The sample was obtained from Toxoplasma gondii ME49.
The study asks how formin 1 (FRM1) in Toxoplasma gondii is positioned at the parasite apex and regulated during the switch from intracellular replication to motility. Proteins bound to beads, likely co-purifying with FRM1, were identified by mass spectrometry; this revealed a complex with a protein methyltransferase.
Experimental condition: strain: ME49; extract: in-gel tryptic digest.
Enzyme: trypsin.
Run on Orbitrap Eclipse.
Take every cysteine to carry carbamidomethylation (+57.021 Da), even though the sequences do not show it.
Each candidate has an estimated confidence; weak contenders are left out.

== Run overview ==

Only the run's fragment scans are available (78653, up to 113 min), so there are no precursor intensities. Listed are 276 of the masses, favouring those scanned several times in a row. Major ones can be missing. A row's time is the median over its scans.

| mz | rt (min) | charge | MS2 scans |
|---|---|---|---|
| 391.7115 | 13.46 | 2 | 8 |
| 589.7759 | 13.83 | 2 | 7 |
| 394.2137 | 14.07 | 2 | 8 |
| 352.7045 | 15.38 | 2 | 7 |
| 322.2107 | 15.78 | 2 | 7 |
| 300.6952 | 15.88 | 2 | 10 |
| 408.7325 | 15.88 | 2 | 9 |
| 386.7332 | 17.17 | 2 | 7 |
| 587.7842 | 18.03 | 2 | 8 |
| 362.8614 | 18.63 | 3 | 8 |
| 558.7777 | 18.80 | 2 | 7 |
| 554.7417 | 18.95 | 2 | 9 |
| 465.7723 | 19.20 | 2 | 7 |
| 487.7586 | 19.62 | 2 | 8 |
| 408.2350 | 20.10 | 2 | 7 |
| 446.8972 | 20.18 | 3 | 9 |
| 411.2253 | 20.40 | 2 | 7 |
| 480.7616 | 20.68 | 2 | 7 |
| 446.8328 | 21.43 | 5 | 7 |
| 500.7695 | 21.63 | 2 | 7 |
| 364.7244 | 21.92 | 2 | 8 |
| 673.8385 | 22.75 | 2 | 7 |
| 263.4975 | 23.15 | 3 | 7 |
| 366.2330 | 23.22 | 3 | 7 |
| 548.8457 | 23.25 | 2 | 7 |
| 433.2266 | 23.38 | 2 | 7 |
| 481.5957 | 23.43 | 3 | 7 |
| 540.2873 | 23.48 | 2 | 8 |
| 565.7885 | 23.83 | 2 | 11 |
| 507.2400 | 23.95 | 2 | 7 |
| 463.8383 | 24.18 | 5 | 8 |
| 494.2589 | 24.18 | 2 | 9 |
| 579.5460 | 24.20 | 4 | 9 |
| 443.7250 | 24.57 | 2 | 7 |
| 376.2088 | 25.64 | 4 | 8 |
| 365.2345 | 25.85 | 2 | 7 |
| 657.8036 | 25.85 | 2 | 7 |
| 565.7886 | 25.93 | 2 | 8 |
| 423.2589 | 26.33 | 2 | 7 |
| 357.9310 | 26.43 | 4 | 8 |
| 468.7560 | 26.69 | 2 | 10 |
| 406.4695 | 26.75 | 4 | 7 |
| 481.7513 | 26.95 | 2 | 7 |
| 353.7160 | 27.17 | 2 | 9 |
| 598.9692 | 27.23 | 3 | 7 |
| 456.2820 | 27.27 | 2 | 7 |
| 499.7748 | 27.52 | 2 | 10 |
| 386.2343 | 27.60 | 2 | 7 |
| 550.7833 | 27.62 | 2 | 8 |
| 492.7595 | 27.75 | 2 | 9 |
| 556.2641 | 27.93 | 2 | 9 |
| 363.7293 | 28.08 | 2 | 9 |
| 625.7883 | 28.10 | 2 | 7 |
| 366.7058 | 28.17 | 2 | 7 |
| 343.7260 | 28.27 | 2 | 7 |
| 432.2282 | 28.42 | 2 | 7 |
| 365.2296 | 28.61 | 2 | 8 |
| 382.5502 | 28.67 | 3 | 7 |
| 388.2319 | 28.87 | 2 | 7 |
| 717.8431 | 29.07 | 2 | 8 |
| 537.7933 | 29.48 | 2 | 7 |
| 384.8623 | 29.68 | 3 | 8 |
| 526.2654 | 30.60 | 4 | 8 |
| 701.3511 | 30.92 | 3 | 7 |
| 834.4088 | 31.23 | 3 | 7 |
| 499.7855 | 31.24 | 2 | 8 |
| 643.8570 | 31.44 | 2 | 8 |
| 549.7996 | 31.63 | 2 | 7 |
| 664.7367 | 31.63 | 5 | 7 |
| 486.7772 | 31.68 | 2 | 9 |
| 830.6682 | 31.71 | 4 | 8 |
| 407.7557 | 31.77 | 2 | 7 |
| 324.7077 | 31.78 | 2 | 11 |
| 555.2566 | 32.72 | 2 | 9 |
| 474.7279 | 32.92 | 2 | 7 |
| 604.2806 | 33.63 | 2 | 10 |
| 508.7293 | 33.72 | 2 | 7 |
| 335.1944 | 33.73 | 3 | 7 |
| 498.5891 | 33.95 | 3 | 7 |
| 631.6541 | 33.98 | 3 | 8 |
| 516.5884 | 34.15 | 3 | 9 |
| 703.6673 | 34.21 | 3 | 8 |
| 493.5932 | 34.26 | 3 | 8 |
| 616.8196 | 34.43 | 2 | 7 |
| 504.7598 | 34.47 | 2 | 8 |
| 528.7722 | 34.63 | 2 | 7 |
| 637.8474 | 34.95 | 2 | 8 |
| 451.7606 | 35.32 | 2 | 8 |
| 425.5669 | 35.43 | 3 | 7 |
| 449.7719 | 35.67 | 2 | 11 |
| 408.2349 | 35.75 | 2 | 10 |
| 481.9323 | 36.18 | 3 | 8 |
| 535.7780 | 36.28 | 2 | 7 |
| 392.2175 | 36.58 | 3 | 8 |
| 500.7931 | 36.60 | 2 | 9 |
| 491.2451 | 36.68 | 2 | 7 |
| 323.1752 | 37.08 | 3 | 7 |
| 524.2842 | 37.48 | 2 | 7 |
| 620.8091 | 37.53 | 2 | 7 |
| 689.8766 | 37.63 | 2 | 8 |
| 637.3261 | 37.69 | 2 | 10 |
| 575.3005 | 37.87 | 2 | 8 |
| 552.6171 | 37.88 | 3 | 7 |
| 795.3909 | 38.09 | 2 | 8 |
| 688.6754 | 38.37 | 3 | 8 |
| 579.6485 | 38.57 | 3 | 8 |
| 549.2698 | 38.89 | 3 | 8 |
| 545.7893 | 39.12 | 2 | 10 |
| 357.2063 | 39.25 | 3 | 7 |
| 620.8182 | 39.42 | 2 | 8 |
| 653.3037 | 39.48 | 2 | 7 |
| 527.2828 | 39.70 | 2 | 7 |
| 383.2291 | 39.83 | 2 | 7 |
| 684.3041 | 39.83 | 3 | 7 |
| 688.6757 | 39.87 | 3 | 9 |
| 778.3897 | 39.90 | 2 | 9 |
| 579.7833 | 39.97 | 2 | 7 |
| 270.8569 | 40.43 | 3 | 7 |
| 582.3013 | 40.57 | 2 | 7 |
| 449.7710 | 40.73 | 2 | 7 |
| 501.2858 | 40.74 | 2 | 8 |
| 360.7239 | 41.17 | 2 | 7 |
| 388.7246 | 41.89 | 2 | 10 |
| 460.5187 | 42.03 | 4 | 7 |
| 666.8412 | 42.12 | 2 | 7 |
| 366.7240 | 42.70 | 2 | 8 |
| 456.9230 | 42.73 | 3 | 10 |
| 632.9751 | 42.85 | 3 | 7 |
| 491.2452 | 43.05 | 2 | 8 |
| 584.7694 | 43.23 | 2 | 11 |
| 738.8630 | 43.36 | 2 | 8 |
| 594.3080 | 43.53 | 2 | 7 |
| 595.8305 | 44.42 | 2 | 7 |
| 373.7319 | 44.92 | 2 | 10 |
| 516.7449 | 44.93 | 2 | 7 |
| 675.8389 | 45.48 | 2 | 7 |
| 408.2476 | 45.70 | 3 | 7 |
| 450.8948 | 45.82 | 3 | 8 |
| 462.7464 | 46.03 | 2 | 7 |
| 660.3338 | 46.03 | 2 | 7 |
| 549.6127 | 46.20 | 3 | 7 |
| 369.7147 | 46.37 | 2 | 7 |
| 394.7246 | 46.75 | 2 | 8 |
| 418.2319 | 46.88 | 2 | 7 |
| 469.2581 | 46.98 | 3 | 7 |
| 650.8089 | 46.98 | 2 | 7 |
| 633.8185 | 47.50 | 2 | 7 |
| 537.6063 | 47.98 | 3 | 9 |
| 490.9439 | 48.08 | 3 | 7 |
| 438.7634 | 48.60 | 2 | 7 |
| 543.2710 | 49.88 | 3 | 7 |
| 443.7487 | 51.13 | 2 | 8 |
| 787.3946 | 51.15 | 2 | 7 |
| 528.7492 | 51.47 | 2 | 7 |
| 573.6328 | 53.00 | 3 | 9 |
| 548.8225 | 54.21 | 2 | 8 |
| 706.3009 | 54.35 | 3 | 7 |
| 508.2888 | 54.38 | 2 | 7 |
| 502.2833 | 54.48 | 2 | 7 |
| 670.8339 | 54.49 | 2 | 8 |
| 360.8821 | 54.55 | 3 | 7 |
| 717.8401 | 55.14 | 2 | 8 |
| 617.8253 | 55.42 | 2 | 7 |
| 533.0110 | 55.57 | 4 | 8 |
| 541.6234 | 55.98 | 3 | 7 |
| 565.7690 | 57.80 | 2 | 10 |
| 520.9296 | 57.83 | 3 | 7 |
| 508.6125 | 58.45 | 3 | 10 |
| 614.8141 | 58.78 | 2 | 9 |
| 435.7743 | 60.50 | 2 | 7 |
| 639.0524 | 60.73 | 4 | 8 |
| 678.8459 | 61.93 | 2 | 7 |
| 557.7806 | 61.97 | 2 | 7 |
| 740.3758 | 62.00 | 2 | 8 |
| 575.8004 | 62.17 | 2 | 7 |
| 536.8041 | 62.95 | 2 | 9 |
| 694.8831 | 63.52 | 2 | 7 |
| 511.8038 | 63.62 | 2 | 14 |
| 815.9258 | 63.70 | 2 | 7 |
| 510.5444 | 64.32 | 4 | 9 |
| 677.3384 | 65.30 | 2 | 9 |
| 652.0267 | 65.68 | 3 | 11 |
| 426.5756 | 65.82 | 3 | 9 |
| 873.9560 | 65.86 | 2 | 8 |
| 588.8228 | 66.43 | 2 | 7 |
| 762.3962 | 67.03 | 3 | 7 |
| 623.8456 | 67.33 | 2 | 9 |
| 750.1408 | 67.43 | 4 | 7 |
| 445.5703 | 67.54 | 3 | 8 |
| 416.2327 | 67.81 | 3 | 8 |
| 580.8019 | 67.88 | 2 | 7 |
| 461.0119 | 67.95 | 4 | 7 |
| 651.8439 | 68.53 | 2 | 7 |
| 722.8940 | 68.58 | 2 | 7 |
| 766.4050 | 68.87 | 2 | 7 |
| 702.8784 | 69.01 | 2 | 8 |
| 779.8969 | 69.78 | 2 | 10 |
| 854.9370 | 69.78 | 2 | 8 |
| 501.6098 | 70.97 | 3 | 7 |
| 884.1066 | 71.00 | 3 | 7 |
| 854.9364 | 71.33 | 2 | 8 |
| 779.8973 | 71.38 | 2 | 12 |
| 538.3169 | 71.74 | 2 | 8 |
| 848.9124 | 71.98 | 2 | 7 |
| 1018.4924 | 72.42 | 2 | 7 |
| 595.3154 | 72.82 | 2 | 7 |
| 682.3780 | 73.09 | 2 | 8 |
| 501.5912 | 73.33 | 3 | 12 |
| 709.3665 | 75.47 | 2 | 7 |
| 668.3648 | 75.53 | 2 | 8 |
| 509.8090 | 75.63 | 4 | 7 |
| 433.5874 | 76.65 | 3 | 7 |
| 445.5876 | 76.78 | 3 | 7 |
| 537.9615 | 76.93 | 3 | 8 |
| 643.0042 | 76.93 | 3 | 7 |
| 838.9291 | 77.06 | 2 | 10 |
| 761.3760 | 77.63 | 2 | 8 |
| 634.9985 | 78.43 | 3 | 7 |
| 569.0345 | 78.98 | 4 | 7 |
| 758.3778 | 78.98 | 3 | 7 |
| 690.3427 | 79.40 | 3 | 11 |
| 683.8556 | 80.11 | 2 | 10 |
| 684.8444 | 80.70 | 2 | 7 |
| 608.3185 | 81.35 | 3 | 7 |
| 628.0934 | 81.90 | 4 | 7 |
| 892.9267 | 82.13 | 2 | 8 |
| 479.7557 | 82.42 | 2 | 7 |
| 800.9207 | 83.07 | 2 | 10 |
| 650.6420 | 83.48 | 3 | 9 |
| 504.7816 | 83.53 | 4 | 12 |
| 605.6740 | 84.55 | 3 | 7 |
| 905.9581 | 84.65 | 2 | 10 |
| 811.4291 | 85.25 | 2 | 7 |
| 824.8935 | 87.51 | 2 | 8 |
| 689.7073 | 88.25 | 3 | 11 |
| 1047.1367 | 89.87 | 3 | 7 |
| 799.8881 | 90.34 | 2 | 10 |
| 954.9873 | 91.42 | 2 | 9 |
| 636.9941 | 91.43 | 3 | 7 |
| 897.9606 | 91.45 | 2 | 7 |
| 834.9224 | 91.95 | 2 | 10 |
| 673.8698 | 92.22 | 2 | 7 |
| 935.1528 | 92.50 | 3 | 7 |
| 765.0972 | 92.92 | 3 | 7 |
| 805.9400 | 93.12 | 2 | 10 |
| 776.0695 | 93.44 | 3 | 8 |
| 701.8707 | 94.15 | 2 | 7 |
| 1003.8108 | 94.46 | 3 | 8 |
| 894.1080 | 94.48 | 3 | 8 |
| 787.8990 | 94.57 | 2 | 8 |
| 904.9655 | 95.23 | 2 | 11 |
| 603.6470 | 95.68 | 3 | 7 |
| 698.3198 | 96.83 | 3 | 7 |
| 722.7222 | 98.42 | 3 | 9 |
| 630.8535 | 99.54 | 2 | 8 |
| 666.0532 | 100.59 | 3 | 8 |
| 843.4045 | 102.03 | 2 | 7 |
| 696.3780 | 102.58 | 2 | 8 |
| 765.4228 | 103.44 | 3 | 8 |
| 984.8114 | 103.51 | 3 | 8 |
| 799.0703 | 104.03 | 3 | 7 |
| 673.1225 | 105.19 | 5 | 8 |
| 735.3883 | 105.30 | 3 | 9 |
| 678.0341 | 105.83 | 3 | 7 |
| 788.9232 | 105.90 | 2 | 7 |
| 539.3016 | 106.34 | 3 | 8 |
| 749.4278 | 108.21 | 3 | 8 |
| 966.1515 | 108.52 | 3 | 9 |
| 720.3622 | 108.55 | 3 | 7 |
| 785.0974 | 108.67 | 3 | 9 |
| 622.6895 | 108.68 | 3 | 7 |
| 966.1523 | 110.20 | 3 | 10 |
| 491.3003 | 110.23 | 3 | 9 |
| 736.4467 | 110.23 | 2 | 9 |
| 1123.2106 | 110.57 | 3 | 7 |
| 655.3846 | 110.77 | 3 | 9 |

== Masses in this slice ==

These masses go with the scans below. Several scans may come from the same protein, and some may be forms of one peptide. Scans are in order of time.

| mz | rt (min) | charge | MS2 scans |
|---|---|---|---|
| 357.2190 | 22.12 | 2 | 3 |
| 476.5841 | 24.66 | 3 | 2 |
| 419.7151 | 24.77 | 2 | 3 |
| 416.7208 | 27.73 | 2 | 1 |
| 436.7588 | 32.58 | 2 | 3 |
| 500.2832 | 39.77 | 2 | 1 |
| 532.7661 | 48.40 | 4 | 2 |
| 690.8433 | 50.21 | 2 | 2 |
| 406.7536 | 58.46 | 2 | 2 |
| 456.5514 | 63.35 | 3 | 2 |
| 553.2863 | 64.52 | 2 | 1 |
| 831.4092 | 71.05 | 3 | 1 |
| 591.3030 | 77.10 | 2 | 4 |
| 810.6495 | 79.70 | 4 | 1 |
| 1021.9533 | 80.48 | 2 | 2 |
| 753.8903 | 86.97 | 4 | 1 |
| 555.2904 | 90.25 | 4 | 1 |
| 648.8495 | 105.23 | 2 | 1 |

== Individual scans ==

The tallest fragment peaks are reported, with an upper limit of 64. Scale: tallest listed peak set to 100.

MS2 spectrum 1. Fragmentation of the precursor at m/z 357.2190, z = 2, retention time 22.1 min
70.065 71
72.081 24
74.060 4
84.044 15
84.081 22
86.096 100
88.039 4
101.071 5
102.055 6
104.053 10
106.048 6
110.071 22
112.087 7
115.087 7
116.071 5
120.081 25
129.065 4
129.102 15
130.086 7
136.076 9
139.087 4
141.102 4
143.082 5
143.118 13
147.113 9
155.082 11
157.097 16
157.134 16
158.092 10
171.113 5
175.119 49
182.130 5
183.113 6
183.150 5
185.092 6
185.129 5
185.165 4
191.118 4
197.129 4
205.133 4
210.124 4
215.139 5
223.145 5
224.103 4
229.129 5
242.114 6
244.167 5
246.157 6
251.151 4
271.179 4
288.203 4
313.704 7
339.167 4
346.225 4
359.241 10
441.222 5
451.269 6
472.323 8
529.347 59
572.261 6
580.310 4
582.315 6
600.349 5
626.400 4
Marked peaks:
| m/z | ion |
|---|---|
| 70.065 | imm. P |
| 86.096 | imm. L/I |
| 112.087 | imm. R-NH3 |
| 143.118 | internal-GL-CO |
| 155.082 | internal-PG |
| 157.097 | a2 |
| 157.134 | internal-LA-CO |
| 158.092 | y1-NH3 |
| 171.113 | internal-GL |
| 175.119 | y1 |
| 185.092 | b2 |
| 185.129 | internal-LA |
| 224.103 | b3-H2O |
| 229.129 | y2-NH3 |
| 242.114 | b3 |
| 246.157 | y2 |
| 313.704 | y6++ |
| 359.241 | y3 |
| 472.323 | y4 |
| 529.347 | y5 |
| 626.400 | y6 |
Peptide call: SPGLLAR
Probability: 99%

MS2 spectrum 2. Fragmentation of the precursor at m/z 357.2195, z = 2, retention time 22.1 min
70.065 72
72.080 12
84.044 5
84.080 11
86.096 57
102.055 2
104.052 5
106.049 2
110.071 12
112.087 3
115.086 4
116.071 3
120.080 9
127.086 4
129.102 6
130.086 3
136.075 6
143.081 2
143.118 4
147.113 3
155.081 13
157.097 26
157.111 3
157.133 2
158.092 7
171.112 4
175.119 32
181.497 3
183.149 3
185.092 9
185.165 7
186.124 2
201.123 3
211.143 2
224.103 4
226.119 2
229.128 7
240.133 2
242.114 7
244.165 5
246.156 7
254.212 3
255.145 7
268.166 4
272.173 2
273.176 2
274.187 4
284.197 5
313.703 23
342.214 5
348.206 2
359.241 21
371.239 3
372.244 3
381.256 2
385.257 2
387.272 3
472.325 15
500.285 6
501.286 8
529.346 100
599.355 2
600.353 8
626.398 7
Same precursor as scan 1 and at about the same time. Recurring here: that scan's b3, y1, y2, y3, y4, y5, y6 and y6++.
Marked peaks:
| m/z | ion |
|---|---|
| 70.065 | imm. P |
| 86.096 | imm. L/I |
| 112.087 | imm. R-NH3 |
| 127.086 | internal-PG-CO |
| 143.118 | internal-GL-CO |
| 155.081 | internal-PG |
| 157.097 | a2 |
| 158.092 | y1-NH3 |
| 171.112 | internal-GL |
| 175.119 | y1 |
| 185.092 | b2 |
| 224.103 | b3-H2O |
| 229.128 | y2-NH3 |
| 242.114 | b3 |
| 246.156 | y2 |
| 268.166 | internal-PGL |
| 284.197 | internal-GLL |
| 313.703 | y6++ |
| 342.214 | y3-NH3 |
| 359.241 | y3 |
| 472.325 | y4 |
| 529.346 | y5 |
| 626.398 | y6 |
Peptide call: SPGLLAR
Probability: 99%

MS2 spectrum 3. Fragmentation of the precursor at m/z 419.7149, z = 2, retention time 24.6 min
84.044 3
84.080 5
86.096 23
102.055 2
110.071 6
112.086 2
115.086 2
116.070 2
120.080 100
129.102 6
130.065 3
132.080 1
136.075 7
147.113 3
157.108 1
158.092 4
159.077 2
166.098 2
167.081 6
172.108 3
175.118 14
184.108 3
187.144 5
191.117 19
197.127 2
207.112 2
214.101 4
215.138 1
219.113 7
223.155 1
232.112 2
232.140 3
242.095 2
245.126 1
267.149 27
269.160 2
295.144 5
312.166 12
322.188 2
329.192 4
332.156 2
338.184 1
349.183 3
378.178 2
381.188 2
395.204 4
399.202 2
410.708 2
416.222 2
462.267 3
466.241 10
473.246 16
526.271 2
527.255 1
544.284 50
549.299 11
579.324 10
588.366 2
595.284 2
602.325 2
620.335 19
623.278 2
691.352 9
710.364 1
Marked peaks:
| m/z | ion |
|---|---|
| 112.086 | imm. R-NH3 |
| 120.080 | imm. F |
| 157.108 | y1-H2O |
| 158.092 | y1-NH3 |
| 175.118 | y1 |
| 191.117 | internal-FA-CO |
| 219.113 | internal-FA |
| 232.140 | y2 |
| 267.149 | a2 |
| 295.144 | b2 |
| 312.166 | y3-NH3 |
| 329.192 | y3 |
| 338.184 | a3 |
| 399.202 | y4-NH3 |
| 410.708 | precursor-H2O++ |
| 416.222 | y4 |
| 473.246 | y5 |
| 526.271 | y6-H2O |
| 527.255 | y6-NH3 |
| 544.284 | y6 |
| 691.352 | y7 |
Peptide call: FFAGSPGR
Probability: 99%
Likely interfering peptide: QMLAYGR, charge 2, m/z 419.72; its peaks: y3 395.204, y4 466.241, y5 579.324, y6 710.364

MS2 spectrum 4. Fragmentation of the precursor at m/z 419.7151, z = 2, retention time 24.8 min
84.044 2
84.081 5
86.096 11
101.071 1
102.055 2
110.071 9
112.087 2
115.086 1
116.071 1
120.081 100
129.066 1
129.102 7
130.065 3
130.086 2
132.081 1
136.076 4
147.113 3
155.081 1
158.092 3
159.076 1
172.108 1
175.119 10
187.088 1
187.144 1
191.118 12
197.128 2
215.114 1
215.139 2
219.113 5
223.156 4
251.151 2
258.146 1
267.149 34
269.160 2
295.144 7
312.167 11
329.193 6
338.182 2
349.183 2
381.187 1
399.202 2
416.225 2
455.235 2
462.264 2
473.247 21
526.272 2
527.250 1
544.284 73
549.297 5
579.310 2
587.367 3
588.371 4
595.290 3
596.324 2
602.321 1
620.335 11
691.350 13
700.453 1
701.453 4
Same precursor as scan 3 and at about the same time. Shared peaks include that scan's b2, y1, y3, y4, y5, y6 and y7.
Marked peaks:
| m/z | ion |
|---|---|
| 101.071 | internal-AG-CO |
| 112.087 | imm. R-NH3 |
| 120.081 | imm. F |
| 129.066 | internal-AG |
| 155.081 | internal-PG |
| 158.092 | y1-NH3 |
| 175.119 | y1 |
| 191.118 | internal-FA-CO |
| 215.114 | y2-NH3 |
| 219.113 | internal-FA |
| 267.149 | a2 |
| 295.144 | b2 |
| 312.167 | y3-NH3 |
| 329.193 | y3 |
| 338.182 | a3 |
| 399.202 | y4-NH3 |
| 416.225 | y4 |
| 455.235 | y5-H2O |
| 473.247 | y5 |
| 526.272 | y6-H2O |
| 544.284 | y6 |
| 691.350 | y7 |
Peptide call: FFAGSPGR
Probability: 99%

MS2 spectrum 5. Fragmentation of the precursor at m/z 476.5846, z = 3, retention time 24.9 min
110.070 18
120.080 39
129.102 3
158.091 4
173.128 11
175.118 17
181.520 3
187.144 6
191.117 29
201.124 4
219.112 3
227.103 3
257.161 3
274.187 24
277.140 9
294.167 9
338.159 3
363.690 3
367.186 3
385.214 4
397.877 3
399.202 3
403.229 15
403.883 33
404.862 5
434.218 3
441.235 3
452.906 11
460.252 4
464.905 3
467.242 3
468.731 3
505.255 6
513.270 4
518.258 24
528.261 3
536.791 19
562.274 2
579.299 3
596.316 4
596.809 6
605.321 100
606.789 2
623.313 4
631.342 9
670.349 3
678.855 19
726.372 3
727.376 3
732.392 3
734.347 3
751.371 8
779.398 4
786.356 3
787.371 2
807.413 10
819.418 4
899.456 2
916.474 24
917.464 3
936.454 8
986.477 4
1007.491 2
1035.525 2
Marked peaks:
| m/z | ion |
|---|---|
| 110.070 | imm. H |
| 120.080 | imm. F |
| 158.091 | y1-NH3 |
| 175.118 | y1 |
| 191.117 | a2 |
| 219.112 | b2 |
| 257.161 | y2-NH3 |
| 274.187 | y2 |
| 294.167 | internal-HR |
| 338.159 | b3-H2O |
| 385.214 | y3-H2O |
| 399.202 | b7++ |
| 403.229 | y3 |
| 403.883 | y10+++ |
| 441.235 | internal-FHR |
| 452.906 | y11+++ |
| 518.258 | y4 |
| 536.791 | y9++ |
| 596.316 | y10-H2O++ |
| 596.809 | y10-NH3++ |
| 605.321 | y10++ |
| 631.342 | y5 |
| 670.349 | y11-NH3++ |
| 678.855 | y11++ |
| 732.392 | y6 |
| 779.398 | b7-H2O |
| 819.418 | y7 |
| 899.456 | y8-NH3 |
| 916.474 | y8 |
Peptide call: AFHRPSTLDEVR
Probability: 99%

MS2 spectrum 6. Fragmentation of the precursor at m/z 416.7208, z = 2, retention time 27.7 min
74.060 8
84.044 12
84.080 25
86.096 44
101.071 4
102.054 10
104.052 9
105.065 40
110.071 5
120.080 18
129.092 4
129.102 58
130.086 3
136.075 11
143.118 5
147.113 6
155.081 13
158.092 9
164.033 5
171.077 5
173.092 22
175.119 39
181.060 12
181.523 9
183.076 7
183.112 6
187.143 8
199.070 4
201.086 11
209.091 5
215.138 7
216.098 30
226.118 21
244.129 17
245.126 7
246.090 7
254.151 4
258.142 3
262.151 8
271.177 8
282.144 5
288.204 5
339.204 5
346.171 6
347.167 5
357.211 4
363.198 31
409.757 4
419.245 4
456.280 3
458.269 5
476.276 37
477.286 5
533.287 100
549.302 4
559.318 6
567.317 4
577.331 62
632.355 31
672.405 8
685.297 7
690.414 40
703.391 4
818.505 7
Marked peaks:
| m/z | ion |
|---|---|
| 84.044 | imm. E-H2O |
| 86.096 | imm. L/I |
| 102.054 | a1 |
| 104.052 | imm. M |
| 158.092 | y1-NH3 |
| 173.092 | a2 |
| 175.119 | y1 |
| 183.076 | b2-H2O |
| 201.086 | b2 |
| 246.090 | internal-GGM |
| 271.177 | y2-NH3 |
| 282.144 | b3-H2O |
| 288.204 | y2 |
| 419.245 | y3 |
| 533.287 | y5 |
| 632.355 | y6 |
| 703.391 | y7 |
Peptide call: EAVGGMLR
Probability: 99%

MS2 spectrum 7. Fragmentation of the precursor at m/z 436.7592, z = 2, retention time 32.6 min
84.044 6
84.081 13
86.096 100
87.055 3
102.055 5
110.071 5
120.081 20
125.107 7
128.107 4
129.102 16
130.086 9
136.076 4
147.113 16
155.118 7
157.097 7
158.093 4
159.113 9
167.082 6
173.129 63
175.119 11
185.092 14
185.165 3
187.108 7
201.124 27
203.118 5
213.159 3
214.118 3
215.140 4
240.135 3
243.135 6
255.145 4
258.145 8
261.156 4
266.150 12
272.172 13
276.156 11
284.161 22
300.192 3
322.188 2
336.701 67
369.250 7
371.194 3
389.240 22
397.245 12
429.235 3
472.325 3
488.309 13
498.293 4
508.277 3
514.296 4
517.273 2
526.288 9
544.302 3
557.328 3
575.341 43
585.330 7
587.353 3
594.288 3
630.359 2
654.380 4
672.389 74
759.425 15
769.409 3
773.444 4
Marked peaks:
| m/z | ion |
|---|---|
| 84.044 | imm. E-H2O |
| 84.081 | imm. K-NH3 |
| 86.096 | imm. L/I |
| 102.055 | imm. E |
| 129.102 | y1-H2O |
| 130.086 | y1-NH3 |
| 147.113 | y1 |
| 157.097 | internal-SP-CO |
| 159.113 | internal-SV-CO |
| 167.082 | internal-SP-H2O |
| 173.129 | a2 |
| 185.092 | internal-SP |
| 185.165 | internal-VL-CO |
| 187.108 | internal-SV |
| 201.124 | b2 |
| 213.159 | internal-VL |
| 215.140 | internal-LE-CO |
| 243.135 | internal-LE |
| 258.145 | y2-H2O |
| 266.150 | internal-PSV-H2O |
| 276.156 | y2 |
| 284.161 | internal-PSV |
| 300.192 | internal-SVL |
| 336.701 | y6++ |
| 371.194 | internal-SPSV |
| 389.240 | y3 |
| 397.245 | internal-PSVL |
| 429.235 | internal-SVLE |
| 488.309 | y4 |
| 526.288 | internal-PSVLE |
| 557.328 | y5-H2O |
| 575.341 | y5 |
| 654.380 | y6-H2O |
| 672.389 | y6 |
| 759.425 | y7 |
Peptide call: LSPSVLEK
Probability: 99%

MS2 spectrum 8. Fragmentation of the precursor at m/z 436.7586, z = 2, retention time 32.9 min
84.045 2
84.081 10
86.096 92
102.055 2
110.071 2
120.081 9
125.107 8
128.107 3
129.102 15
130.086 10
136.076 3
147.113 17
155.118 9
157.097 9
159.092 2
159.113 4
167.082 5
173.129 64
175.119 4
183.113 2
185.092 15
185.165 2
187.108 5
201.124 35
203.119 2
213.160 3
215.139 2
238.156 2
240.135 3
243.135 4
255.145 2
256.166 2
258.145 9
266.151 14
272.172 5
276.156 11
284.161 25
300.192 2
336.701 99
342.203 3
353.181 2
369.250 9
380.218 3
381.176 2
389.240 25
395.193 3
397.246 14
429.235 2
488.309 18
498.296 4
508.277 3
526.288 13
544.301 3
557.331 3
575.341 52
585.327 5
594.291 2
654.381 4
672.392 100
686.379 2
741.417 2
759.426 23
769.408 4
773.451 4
Same precursor as scan 7 and at about the same time. The peaks in common include that scan's y1, y2, y3, y4, y5, y6, y6++ and y7.
Marked peaks:
| m/z | ion |
|---|---|
| 84.045 | imm. E-H2O |
| 84.081 | imm. K-NH3 |
| 86.096 | imm. L/I |
| 102.055 | imm. E |
| 129.102 | y1-H2O |
| 130.086 | y1-NH3 |
| 147.113 | y1 |
| 157.097 | internal-SP-CO |
| 159.113 | internal-SV-CO |
| 167.082 | internal-SP-H2O |
| 173.129 | a2 |
| 183.113 | b2-H2O |
| 185.092 | internal-SP |
| 185.165 | internal-VL-CO |
| 187.108 | internal-SV |
| 201.124 | b2 |
| 213.160 | internal-VL |
| 215.139 | internal-LE-CO |
| 243.135 | internal-LE |
| 258.145 | y2-H2O |
| 266.151 | internal-PSV-H2O |
| 276.156 | y2 |
| 284.161 | internal-PSV |
| 300.192 | internal-SVL |
| 336.701 | y6++ |
| 342.203 | internal-VLE |
| 380.218 | y7++ |
| 389.240 | y3 |
| 397.246 | internal-PSVL |
| 429.235 | internal-SVLE |
| 488.309 | y4 |
| 526.288 | internal-PSVLE |
| 557.331 | y5-H2O |
| 575.341 | y5 |
| 654.381 | y6-H2O |
| 672.392 | y6 |
| 741.417 | y7-H2O |
| 759.426 | y7 |
Peptide call: LSPSVLEK
Probability: 99%

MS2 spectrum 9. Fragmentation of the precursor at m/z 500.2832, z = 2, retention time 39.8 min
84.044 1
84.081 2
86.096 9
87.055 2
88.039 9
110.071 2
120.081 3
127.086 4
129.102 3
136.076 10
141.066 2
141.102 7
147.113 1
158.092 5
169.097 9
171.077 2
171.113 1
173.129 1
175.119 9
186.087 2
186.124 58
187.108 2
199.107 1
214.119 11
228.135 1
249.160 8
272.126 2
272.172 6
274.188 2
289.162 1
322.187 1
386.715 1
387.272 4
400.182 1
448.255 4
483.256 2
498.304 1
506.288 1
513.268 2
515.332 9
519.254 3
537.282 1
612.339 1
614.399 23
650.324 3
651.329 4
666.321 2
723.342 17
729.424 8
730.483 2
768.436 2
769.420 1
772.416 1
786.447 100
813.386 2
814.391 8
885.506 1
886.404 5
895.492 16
Marked peaks:
| m/z | ion |
|---|---|
| 84.044 | imm. Q-NH3 |
| 86.096 | imm. L/I |
| 87.055 | a1 |
| 88.039 | imm. D |
| 158.092 | y1-NH3 |
| 175.119 | y1 |
| 186.124 | a2 |
| 214.119 | b2 |
| 228.135 | internal-VQ |
| 272.126 | internal-VGD |
| 274.188 | y2 |
| 387.272 | y3 |
| 400.182 | internal-GDVQ |
| 498.304 | y4-NH3 |
| 515.332 | y4 |
| 614.399 | y5 |
| 729.424 | y6 |
| 768.436 | y7-H2O |
| 769.420 | y7-NH3 |
| 786.447 | y7 |
Peptide call: NVGDVQLVR
Probability: 99%

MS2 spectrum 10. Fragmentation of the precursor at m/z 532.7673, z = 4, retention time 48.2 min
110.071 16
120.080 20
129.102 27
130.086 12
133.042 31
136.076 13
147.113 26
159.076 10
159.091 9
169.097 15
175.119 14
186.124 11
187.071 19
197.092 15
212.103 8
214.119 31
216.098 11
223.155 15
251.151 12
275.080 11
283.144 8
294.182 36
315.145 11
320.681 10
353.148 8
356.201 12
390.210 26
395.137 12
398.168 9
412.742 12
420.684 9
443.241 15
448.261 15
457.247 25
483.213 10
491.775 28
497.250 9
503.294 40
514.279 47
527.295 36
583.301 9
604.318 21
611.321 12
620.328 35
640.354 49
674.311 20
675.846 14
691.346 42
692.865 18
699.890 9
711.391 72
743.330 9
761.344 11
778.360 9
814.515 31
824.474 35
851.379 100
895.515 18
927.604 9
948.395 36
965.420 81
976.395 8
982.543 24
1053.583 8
Marked peaks:
| m/z | ion |
|---|---|
| 110.071 | imm. H |
| 133.042 | imm. C(cam) |
| 159.076 | internal-AS |
| 159.091 | imm. W |
| 175.119 | y1 |
| 187.071 | internal-GE |
| 216.098 | internal-SQ |
| 223.155 | internal-HL-CO |
| 251.151 | internal-HL |
| 315.145 | internal-AWG |
| 320.681 | y5++ |
| 356.201 | y6++ |
| 390.210 | y3 |
| 412.742 | y7++ |
| 443.241 | b4 |
| 448.261 | y8++ |
| 491.775 | y9++ |
| 497.250 | b5-NH3 |
| 503.294 | y4 |
| 514.279 | b5 |
| 527.295 | y10++ |
| 583.301 | y11-NH3++ |
| 611.321 | y12-H2O++ |
| 620.328 | y12++ |
| 640.354 | y5 |
| 674.311 | b6 |
| 675.846 | y13-NH3++ |
| 711.391 | y6 |
| 743.330 | b7-H2O |
| 761.344 | b7 |
| 824.474 | y7 |
| 895.515 | y8 |
| 982.543 | y9 |
| 1053.583 | y10 |
Peptide call: KAWGACSQGEASALAHLSQR
Probability: 99%

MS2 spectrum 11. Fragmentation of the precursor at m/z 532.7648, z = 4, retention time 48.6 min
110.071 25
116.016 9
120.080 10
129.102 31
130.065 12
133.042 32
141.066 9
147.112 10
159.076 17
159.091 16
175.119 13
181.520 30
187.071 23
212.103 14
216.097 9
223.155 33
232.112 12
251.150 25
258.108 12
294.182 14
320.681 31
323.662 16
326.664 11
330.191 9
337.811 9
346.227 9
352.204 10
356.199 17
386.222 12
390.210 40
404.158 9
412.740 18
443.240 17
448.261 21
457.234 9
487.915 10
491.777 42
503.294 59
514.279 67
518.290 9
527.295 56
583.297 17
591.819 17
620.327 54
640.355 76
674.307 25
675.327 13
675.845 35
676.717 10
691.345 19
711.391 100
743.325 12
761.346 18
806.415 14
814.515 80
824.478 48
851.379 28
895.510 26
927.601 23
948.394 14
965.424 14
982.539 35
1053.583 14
The same precursor as scan 10 and at about the same time. Shared peaks include that scan's y7++, y8, y8++, y9, y9++, y10, y10++ and y12++.
Marked peaks:
| m/z | ion |
|---|---|
| 110.071 | imm. H |
| 133.042 | imm. C(cam) |
| 141.066 | internal-AS-H2O |
| 159.076 | internal-AS |
| 159.091 | imm. W |
| 175.119 | y1 |
| 187.071 | internal-GE |
| 216.097 | internal-SQ |
| 223.155 | internal-HL-CO |
| 251.150 | internal-HL |
| 258.108 | internal-GEA |
| 320.681 | y5++ |
| 356.199 | y6++ |
| 386.222 | b3 |
| 390.210 | y3 |
| 412.740 | y7++ |
| 443.240 | b4 |
| 448.261 | y8++ |
| 491.777 | y9++ |
| 503.294 | y4 |
| 514.279 | b5 |
| 518.290 | y10-H2O++ |
| 527.295 | y10++ |
| 583.297 | y11-NH3++ |
| 591.819 | y11++ |
| 620.327 | y12++ |
| 640.355 | y5 |
| 674.307 | b6 |
| 675.845 | y13-NH3++ |
| 711.391 | y6 |
| 743.325 | b7-H2O |
| 761.346 | b7 |
| 824.478 | y7 |
| 895.510 | y8 |
| 982.539 | y9 |
| 1053.583 | y10 |
Peptide call: KAWGACSQGEASALAHLSQR
Probability: 99%

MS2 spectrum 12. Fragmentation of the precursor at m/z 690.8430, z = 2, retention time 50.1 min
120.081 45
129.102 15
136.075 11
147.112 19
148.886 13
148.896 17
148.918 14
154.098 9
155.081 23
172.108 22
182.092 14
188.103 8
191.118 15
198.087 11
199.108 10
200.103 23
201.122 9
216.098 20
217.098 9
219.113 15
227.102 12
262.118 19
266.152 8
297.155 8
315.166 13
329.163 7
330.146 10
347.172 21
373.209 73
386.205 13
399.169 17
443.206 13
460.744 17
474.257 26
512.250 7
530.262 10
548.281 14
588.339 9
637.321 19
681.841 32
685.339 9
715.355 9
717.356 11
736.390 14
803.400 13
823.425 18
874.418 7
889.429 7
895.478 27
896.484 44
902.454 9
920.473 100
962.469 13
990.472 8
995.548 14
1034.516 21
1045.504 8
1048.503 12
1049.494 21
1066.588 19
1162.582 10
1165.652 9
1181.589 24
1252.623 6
Marked peaks:
| m/z | ion |
|---|---|
| 120.081 | imm. F |
| 129.102 | y1-H2O |
| 136.075 | imm. Y |
| 147.112 | y1 |
| 172.108 | a2 |
| 182.092 | b2-H2O |
| 191.118 | internal-AF-CO |
| 199.108 | internal-TP |
| 200.103 | b2 |
| 219.113 | internal-AF |
| 227.102 | internal-PE |
| 262.118 | internal-FN |
| 329.163 | b3-H2O |
| 330.146 | b3-NH3 |
| 347.172 | b3 |
| 373.209 | y3 |
| 443.206 | b4-H2O |
| 460.744 | y8++ |
| 474.257 | y4 |
| 637.321 | y5 |
| 681.841 | precursor-H2O++ |
| 736.390 | y6 |
| 823.425 | y7 |
| 889.429 | b8-H2O |
| 920.473 | y8 |
| 990.472 | b9-H2O |
| 1034.516 | y9 |
| 1181.589 | y10 |
| 1252.623 | y11 |
Peptide call: QAFNPSVYTPEK
Probability: 99%
Likely interfering peptide: NTVAVPLHWSQK, charge 2, m/z 690.37; its peaks: b2 216.098, b3 315.166, b4 386.205, y4 548.281, y5 685.339, y7 895.478

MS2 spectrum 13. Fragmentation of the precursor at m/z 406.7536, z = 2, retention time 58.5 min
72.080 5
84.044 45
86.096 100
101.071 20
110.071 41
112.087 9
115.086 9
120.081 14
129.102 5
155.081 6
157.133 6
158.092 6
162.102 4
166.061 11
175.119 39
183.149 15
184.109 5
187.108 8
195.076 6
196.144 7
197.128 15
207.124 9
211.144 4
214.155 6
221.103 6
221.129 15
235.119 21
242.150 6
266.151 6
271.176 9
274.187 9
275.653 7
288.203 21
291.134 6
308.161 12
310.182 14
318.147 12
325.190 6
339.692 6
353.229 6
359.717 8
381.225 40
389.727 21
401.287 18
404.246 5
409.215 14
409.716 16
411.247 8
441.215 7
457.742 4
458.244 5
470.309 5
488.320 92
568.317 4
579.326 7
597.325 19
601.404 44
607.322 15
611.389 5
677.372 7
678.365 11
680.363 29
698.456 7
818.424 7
Marked peaks:
| m/z | ion |
|---|---|
| 86.096 | imm. L/I |
| 112.087 | imm. R-NH3 |
| 158.092 | y1-NH3 |
| 175.119 | y1 |
| 184.109 | a2 |
| 195.076 | b2-NH3 |
| 271.176 | y2-NH3 |
| 288.203 | y2 |
| 308.161 | b3-NH3 |
| 325.190 | b3 |
| 401.287 | y3 |
| 470.309 | y4-H2O |
| 488.320 | y4 |
| 601.404 | y5 |
| 698.456 | y6 |
Peptide call: NPLSLLR
Probability: 99%

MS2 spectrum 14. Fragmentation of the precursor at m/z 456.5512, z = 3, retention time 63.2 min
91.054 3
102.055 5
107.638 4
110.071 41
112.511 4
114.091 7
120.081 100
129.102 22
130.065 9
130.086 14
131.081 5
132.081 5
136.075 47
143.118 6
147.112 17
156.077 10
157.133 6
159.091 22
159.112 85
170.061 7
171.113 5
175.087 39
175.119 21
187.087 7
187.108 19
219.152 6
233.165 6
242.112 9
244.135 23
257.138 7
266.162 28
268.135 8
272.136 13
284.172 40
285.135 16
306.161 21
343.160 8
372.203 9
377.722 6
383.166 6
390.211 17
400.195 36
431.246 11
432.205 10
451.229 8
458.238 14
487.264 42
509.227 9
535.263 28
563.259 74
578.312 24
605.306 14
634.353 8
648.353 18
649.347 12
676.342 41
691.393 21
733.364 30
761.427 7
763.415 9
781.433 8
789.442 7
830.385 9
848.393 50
Marked peaks:
| m/z | ion |
|---|---|
| 110.071 | imm. H |
| 120.081 | imm. F |
| 129.102 | y1-H2O |
| 130.086 | y1-NH3 |
| 147.112 | y1 |
| 159.091 | imm. W |
| 159.112 | a2 |
| 187.108 | b2 |
| 266.162 | y2-H2O |
| 284.172 | y2 |
| 458.238 | y4 |
| 509.227 | y9-NH3++ |
| 605.306 | y5 |
| 676.342 | y6 |
| 733.364 | y7 |
| 830.385 | y8-H2O |
| 848.393 | y8 |
Peptide call: SVFWDGAFSSHK
Probability: 99%

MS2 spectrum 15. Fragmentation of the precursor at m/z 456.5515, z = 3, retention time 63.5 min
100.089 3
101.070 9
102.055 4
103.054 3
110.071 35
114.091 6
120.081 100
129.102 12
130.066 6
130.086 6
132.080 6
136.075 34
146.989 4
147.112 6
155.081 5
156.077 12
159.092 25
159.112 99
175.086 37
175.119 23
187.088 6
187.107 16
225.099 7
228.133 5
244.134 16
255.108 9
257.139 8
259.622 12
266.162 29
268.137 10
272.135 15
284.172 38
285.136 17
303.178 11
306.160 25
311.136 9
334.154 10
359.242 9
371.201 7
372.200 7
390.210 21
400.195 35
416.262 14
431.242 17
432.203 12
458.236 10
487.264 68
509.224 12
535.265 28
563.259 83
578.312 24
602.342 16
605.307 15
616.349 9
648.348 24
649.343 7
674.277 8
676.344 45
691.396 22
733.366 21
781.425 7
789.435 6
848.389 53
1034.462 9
Same precursor as scan 14 and at about the same time. Recurring here: that scan's b2, y1, y2, y4, y5, y6, y7 and y8.
Marked peaks:
| m/z | ion |
|---|---|
| 110.071 | imm. H |
| 120.081 | imm. F |
| 129.102 | y1-H2O |
| 130.086 | y1-NH3 |
| 147.112 | y1 |
| 159.092 | imm. W |
| 159.112 | a2 |
| 187.107 | b2 |
| 266.162 | y2-H2O |
| 284.172 | y2 |
| 371.201 | y3 |
| 458.236 | y4 |
| 509.224 | y9-NH3++ |
| 605.307 | y5 |
| 676.344 | y6 |
| 733.366 | y7 |
| 848.389 | y8 |
| 1034.462 | y9 |
Peptide call: SVFWDGAFSSHK
Probability: 99%

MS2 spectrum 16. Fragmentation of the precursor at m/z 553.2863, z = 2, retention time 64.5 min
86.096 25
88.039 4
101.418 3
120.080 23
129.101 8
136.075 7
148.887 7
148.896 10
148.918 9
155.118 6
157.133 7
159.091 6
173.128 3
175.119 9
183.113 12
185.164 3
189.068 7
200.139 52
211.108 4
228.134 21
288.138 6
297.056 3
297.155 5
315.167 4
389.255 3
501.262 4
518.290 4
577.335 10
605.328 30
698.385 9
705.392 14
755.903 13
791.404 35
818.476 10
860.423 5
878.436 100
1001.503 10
Marked peaks:
| m/z | ion |
|---|---|
| 86.096 | imm. L/I |
| 159.091 | imm. W |
| 175.119 | y1 |
| 200.139 | a2 |
| 211.108 | b2-NH3 |
| 228.134 | b2 |
| 297.155 | b3-H2O |
| 315.167 | b3 |
| 389.255 | y3 |
| 501.262 | y4-NH3 |
| 518.290 | y4 |
| 605.328 | y5 |
| 791.404 | y6 |
| 860.423 | y7-H2O |
| 878.436 | y7 |
Peptide call: NLSWSELTR
Probability: 99%
Likely interfering peptide: GMVLGAPGYLK, charge 2, m/z 553.31; its peaks: b2 189.068, b3 288.138, y5 577.335, y7 705.392, y8 818.476

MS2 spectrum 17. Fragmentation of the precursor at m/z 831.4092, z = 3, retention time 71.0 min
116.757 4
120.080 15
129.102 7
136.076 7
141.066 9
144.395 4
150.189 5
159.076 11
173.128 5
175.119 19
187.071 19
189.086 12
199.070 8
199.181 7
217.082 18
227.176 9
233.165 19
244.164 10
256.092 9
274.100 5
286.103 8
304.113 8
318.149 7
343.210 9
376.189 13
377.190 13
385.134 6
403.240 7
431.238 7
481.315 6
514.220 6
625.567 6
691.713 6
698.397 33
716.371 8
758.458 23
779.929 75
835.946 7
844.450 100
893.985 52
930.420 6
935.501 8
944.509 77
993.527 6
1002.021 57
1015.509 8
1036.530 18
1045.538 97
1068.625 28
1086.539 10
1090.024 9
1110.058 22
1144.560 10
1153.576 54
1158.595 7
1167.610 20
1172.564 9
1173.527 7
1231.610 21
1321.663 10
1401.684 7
Marked peaks:
| m/z | ion |
|---|---|
| 136.076 | imm. Y |
| 159.076 | a2 |
| 175.119 | y1 |
| 187.071 | b2 |
| 189.086 | internal-ES-CO |
| 199.070 | internal-ES-H2O |
| 199.181 | internal-LL-CO |
| 217.082 | internal-ES |
| 227.176 | internal-LL |
| 256.092 | b3-H2O |
| 274.100 | b3 |
| 286.103 | internal-SES-H2O |
| 304.113 | internal-SES |
| 385.134 | b4-H2O |
| 481.315 | y4-NH3 |
| 698.397 | y12++ |
| 758.458 | y6 |
| 779.929 | y13++ |
| 844.450 | y14++ |
| 893.985 | y15++ |
| 935.501 | y16-H2O++ |
| 944.509 | y16++ |
| 1002.021 | y17++ |
| 1036.530 | y18-H2O++ |
| 1045.538 | y18++ |
| 1068.625 | y9 |
| 1110.058 | y19++ |
| 1144.560 | y20-H2O++ |
| 1153.576 | y20++ |
Peptide call: GESESDTVEYGNRPNVPYPLLR
Probability: 99%

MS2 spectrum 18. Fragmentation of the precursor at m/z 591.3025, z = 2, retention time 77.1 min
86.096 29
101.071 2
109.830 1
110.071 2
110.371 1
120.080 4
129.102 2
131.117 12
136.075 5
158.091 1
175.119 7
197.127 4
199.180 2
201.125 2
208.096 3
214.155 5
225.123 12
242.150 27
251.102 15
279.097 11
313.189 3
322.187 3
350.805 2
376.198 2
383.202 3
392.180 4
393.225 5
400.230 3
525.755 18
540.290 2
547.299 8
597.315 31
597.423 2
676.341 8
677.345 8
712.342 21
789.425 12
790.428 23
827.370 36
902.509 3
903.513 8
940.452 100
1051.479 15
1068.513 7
Marked peaks:
| m/z | ion |
|---|---|
| 86.096 | imm. L/I |
| 101.071 | imm. Q |
| 120.080 | imm. F |
| 158.091 | y1-NH3 |
| 175.119 | y1 |
| 214.155 | a2 |
| 225.123 | b2-NH3 |
| 242.150 | b2 |
| 322.187 | y2 |
| 376.198 | y3-NH3 |
| 393.225 | y3 |
| 525.755 | y9-H2O++ |
| 540.290 | y4 |
| 597.315 | y5 |
| 712.342 | y6 |
| 827.370 | y7 |
| 940.452 | y8 |
| 1051.479 | y9-NH3 |
| 1068.513 | y9 |
Peptide call: IQLDDGFAFR
Probability: 99%

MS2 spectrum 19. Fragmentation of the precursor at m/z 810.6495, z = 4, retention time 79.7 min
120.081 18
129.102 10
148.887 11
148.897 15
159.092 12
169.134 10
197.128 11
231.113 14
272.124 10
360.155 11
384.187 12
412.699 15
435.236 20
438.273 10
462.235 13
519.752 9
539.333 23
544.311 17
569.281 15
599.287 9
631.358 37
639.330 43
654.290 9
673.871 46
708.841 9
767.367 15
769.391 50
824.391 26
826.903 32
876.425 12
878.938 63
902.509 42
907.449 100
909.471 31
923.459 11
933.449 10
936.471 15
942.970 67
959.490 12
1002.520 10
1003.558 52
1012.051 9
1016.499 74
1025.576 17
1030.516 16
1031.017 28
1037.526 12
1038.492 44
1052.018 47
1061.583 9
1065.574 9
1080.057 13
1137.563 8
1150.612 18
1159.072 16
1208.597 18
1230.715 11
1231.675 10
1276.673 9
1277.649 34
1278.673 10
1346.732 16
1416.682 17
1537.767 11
Marked peaks:
| m/z | ion |
|---|---|
| 120.081 | imm. F |
| 272.124 | internal-GVD |
| 384.187 | b8++ |
| 412.699 | b9++ |
| 462.235 | b10++ |
| 519.752 | b11++ |
| 569.281 | b12++ |
| 654.290 | b7 |
| 708.841 | y12++ |
| 767.367 | b8 |
| 824.391 | b9 |
| 878.938 | y15++ |
| 907.449 | y16++ |
| 923.459 | b10 |
| 942.970 | y17++ |
| 1016.499 | y18++ |
| 1038.492 | b11 |
| 1052.018 | y19++ |
| 1137.563 | b12 |
| 1159.072 | y21++ |
| 1208.597 | b13 |
| 1416.682 | y12 |
Peptide call: HAAASDTLGVDVAFAGPSRPPEASLEFQENR
Probability: 90%
Likely interfering peptide: SSVPVLQGSSFDGVIK, charge 2, m/z 810.43; its peaks: y9 909.471, y10 1037.526, y11 1150.612, y13 1346.732

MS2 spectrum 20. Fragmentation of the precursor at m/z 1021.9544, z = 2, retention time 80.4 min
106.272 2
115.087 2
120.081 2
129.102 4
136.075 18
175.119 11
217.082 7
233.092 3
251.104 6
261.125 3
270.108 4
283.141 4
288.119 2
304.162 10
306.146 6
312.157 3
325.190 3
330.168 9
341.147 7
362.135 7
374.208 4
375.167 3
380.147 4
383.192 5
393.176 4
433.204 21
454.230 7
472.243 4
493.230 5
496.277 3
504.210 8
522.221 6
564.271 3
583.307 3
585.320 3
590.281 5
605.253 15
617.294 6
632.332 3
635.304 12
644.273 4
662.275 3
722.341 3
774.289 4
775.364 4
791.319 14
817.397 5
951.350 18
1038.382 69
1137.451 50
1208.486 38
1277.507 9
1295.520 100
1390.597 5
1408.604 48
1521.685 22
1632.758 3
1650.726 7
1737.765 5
Marked peaks:
| m/z | ion |
|---|---|
| 115.087 | a2 |
| 136.075 | imm. Y |
| 175.119 | y1 |
| 217.082 | internal-SE |
| 233.092 | internal-YS-H2O |
| 251.104 | internal-YS |
| 304.162 | y2 |
| 306.146 | b3 |
| 312.157 | internal-SEL-H2O |
| 330.168 | internal-SEL |
| 362.135 | internal-YSE-H2O |
| 375.167 | b4-H2O |
| 380.147 | internal-YSE |
| 393.176 | b4 |
| 433.204 | y3 |
| 493.230 | internal-YSEL |
| 504.210 | b5-H2O |
| 522.221 | b5 |
| 605.253 | y5 |
| 617.294 | b6-H2O |
| 635.304 | b6 |
| 774.289 | y7-NH3 |
| 791.319 | y7 |
| 951.350 | y8 |
| 1038.382 | y9 |
| 1137.451 | y10 |
| 1208.486 | y11 |
| 1277.507 | y12-H2O |
| 1295.520 | y12 |
| 1390.597 | y13-H2O |
| 1408.604 | y13 |
| 1521.685 | y14 |
| 1650.726 | y15 |
| 1737.765 | y16 |
Peptide call: AAYSELLSAVSCGEGDEER
Probability: 99%

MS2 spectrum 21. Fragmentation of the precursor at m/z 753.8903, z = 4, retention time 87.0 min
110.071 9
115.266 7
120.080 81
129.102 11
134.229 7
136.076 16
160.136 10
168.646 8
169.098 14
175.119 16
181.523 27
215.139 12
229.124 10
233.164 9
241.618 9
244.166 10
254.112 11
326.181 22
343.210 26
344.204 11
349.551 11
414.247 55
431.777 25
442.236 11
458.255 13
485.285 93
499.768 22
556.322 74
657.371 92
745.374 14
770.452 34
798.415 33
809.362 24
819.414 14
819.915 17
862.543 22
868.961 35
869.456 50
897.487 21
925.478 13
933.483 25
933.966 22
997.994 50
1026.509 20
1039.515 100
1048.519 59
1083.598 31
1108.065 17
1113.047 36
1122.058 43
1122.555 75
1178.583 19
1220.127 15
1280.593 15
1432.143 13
Marked peaks:
| m/z | ion |
|---|---|
| 110.071 | imm. H |
| 120.080 | imm. F |
| 169.098 | internal-AP |
| 175.119 | y1 |
| 215.139 | internal-LT |
| 326.181 | y3-NH3 |
| 343.210 | y3 |
| 414.247 | y4 |
| 442.236 | b4 |
| 485.285 | y5 |
| 499.768 | b9++ |
| 556.322 | y6 |
| 657.371 | y7 |
| 770.452 | y8 |
| 798.415 | b7 |
| 819.414 | b16++ |
| 819.915 | b16++ isotope |
| 868.961 | b17++ |
| 869.456 | b17++ isotope |
| 897.487 | b8 |
| 933.483 | b18++ |
| 997.994 | b19++ |
| 1039.515 | b20-H2O++ |
| 1048.519 | b20++ |
| 1108.065 | y22++ |
| 1113.047 | b21-H2O++ |
| 1122.058 | b21++ |
| 1122.555 | b21++ isotope |
| 1178.583 | b22++ |
| 1220.127 | b23-H2O++ |
Peptide call: RGVELNEVTSSGLTHGVEETFLTAAAPAR
Probability: 99%

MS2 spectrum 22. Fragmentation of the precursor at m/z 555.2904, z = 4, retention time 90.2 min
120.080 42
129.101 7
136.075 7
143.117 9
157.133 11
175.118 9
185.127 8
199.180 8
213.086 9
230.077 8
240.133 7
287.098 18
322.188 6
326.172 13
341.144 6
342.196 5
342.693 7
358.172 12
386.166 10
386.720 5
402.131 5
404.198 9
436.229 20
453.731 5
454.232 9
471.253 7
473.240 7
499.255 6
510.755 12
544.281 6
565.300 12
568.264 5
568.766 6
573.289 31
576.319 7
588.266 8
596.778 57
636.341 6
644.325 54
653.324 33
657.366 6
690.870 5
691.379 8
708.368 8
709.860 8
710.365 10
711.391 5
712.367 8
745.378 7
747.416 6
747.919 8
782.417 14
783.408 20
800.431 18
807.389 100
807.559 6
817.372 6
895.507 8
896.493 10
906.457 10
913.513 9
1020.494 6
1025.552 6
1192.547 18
Marked peaks:
| m/z | ion |
|---|---|
| 120.080 | b2-H2O++ |
| 136.075 | imm. Y |
| 157.133 | internal-AL-CO |
| 175.118 | y1 |
| 185.127 | internal-AL |
| 213.086 | internal-PD |
| 230.077 | internal-DN |
| 240.133 | b2-NH3 |
| 287.098 | internal-GDN |
| 322.188 | y2 |
| 326.172 | internal-PDL |
| 386.166 | internal-GDNV |
| 404.198 | y6++ |
| 436.229 | y3 |
| 453.731 | y7++ |
| 473.240 | internal-PDLF |
| 510.755 | y8++ |
| 565.300 | b5-NH3 |
| 568.264 | y9++ |
| 568.766 | y9++ isotope |
| 573.289 | y4 |
| 588.266 | y10-NH3++ |
| 596.778 | y10++ |
| 644.325 | y5 |
| 653.324 | y11++ |
| 709.860 | y12++ |
| 710.365 | y12++ isotope |
| 712.367 | b6-NH3 |
| 745.378 | y13++ |
| 782.417 | b7-H2O |
| 783.408 | b7-NH3 |
| 800.431 | b7 |
| 807.389 | y6 |
| 895.507 | b8-H2O |
| 896.493 | b8-NH3 |
| 906.457 | y7 |
| 913.513 | b8 |
| 1020.494 | y8 |
| 1192.547 | y10 |
Peptide call: QKPDLFALLGDNVYAHNFR
Probability: 99%

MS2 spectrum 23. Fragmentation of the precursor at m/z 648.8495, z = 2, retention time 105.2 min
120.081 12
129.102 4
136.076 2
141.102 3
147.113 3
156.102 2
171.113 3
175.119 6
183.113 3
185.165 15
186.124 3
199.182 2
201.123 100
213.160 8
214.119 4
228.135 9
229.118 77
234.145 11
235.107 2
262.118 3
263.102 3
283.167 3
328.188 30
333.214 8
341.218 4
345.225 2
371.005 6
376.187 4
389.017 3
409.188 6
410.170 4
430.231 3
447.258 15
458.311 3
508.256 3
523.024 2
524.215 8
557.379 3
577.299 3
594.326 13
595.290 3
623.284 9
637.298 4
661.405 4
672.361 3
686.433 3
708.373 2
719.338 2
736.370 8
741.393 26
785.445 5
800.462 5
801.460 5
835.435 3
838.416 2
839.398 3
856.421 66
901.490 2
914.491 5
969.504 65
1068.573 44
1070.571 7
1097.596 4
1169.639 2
Marked peaks:
| m/z | ion |
|---|---|
| 120.081 | imm. F |
| 129.102 | y1-H2O |
| 147.113 | y1 |
| 185.165 | internal-IV-CO |
| 186.124 | internal-NV-CO |
| 201.123 | a2 |
| 213.160 | internal-IV |
| 214.119 | internal-NV |
| 229.118 | b2 |
| 234.145 | y2 |
| 235.107 | internal-DF-CO |
| 262.118 | internal-FN |
| 263.102 | internal-DF |
| 328.188 | b3 |
| 333.214 | y3 |
| 376.187 | internal-LDF |
| 409.188 | internal-FFN |
| 410.170 | internal-DFF |
| 430.231 | y4-NH3 |
| 447.258 | y4 |
| 508.256 | internal-FFNV |
| 524.215 | internal-DFFN |
| 577.299 | y5-NH3 |
| 594.326 | y5 |
| 741.393 | y6 |
| 838.416 | y7-H2O |
| 839.398 | y7-NH3 |
| 856.421 | y7 |
| 969.504 | y8 |
| 1068.573 | y9 |
Peptide call: DIVLDFFNVSK
Probability: 90%
Likely interfering peptide: VAIIGSSFVGVELAAAFHR, charge 3, m/z 648.70; its peaks: b2 171.113, y1 175.119, y6 672.361, y7 785.445, y8 914.491, y10 1070.571, y11 1169.639

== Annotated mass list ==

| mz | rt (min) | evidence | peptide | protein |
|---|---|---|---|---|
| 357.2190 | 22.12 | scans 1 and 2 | SPGLLAR | PhoD-like phosphatase metallophosphatase domain-containing protein (S8GTI2) |
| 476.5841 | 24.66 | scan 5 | AFHRPSTLDEVR | PhoD-like phosphatase metallophosphatase domain-containing protein (S8GTI2) |
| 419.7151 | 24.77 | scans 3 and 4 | FFAGSPGR | PhoD-like phosphatase metallophosphatase domain-containing protein (S8GTI2) |
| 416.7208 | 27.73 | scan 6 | EAVGGMLR | PhoD-like phosphatase metallophosphatase domain-containing protein (S8GTI2) |
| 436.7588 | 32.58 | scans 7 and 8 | LSPSVLEK | PhoD-like phosphatase metallophosphatase domain-containing protein (S8GTI2) |
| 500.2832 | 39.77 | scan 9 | NVGDVQLVR | PhoD-like phosphatase metallophosphatase domain-containing protein (S8GTI2) |
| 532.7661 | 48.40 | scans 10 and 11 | KAWGACSQGEASALAHLSQR | PhoD-like phosphatase metallophosphatase domain-containing protein (S8GTI2) |
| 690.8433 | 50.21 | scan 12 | QAFNPSVYTPEK | PhoD-like phosphatase metallophosphatase domain-containing protein (S8GTI2) |
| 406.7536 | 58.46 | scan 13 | NPLSLLR | PhoD-like phosphatase metallophosphatase domain-containing protein (S8GTI2) |
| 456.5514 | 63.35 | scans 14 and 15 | SVFWDGAFSSHK | PhoD-like phosphatase metallophosphatase domain-containing protein (S8GTI2) |
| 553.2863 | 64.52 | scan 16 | NLSWSELTR | PhoD-like phosphatase metallophosphatase domain-containing protein (S8GTI2) |
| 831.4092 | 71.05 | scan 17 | GESESDTVEYGNRPNVPYPLLR | PhoD-like phosphatase metallophosphatase domain-containing protein (S8GTI2) |
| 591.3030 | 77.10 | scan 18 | IQLDDGFAFR | PhoD-like phosphatase metallophosphatase domain-containing protein (S8GTI2) |
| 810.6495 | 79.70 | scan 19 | HAAASDTLGVDVAFAGPSRPPEASLEFQENR | PhoD-like phosphatase metallophosphatase domain-containing protein (S8GTI2) |
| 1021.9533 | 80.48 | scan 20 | AAYSELLSAVSCGEGDEER | PhoD-like phosphatase metallophosphatase domain-containing protein (S8GTI2) |
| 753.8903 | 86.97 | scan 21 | RGVELNEVTSSGLTHGVEETFLTAAAPAR | PhoD-like phosphatase metallophosphatase domain-containing protein (S8GTI2) |
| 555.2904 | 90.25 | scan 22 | QKPDLFALLGDNVYAHNFR | PhoD-like phosphatase metallophosphatase domain-containing protein (S8GTI2) |
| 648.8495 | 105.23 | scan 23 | DIVLDFFNVSK | PhoD-like phosphatase metallophosphatase domain-containing protein (S8GTI2) |

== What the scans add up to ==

- Scans 1, 2, 3, 4, 5, 6, 7, 8, 9, 10, 11, 12, 13, 14, 15, 16, 17, 18, 19, 20, 21, 22 and 23: 18 peptides of PhoD-like phosphatase metallophosphatase domain-containing protein (TGME49_252380, S8GTI2). These scans cover residues 86-97, 138-156, 170-178, 186-197, 245-255, 261-282, 439-469, 476-482, 561-589, 620-635, 691-717, 721-728, 762-781, 817-838 and 911-918 of its 1222 residues.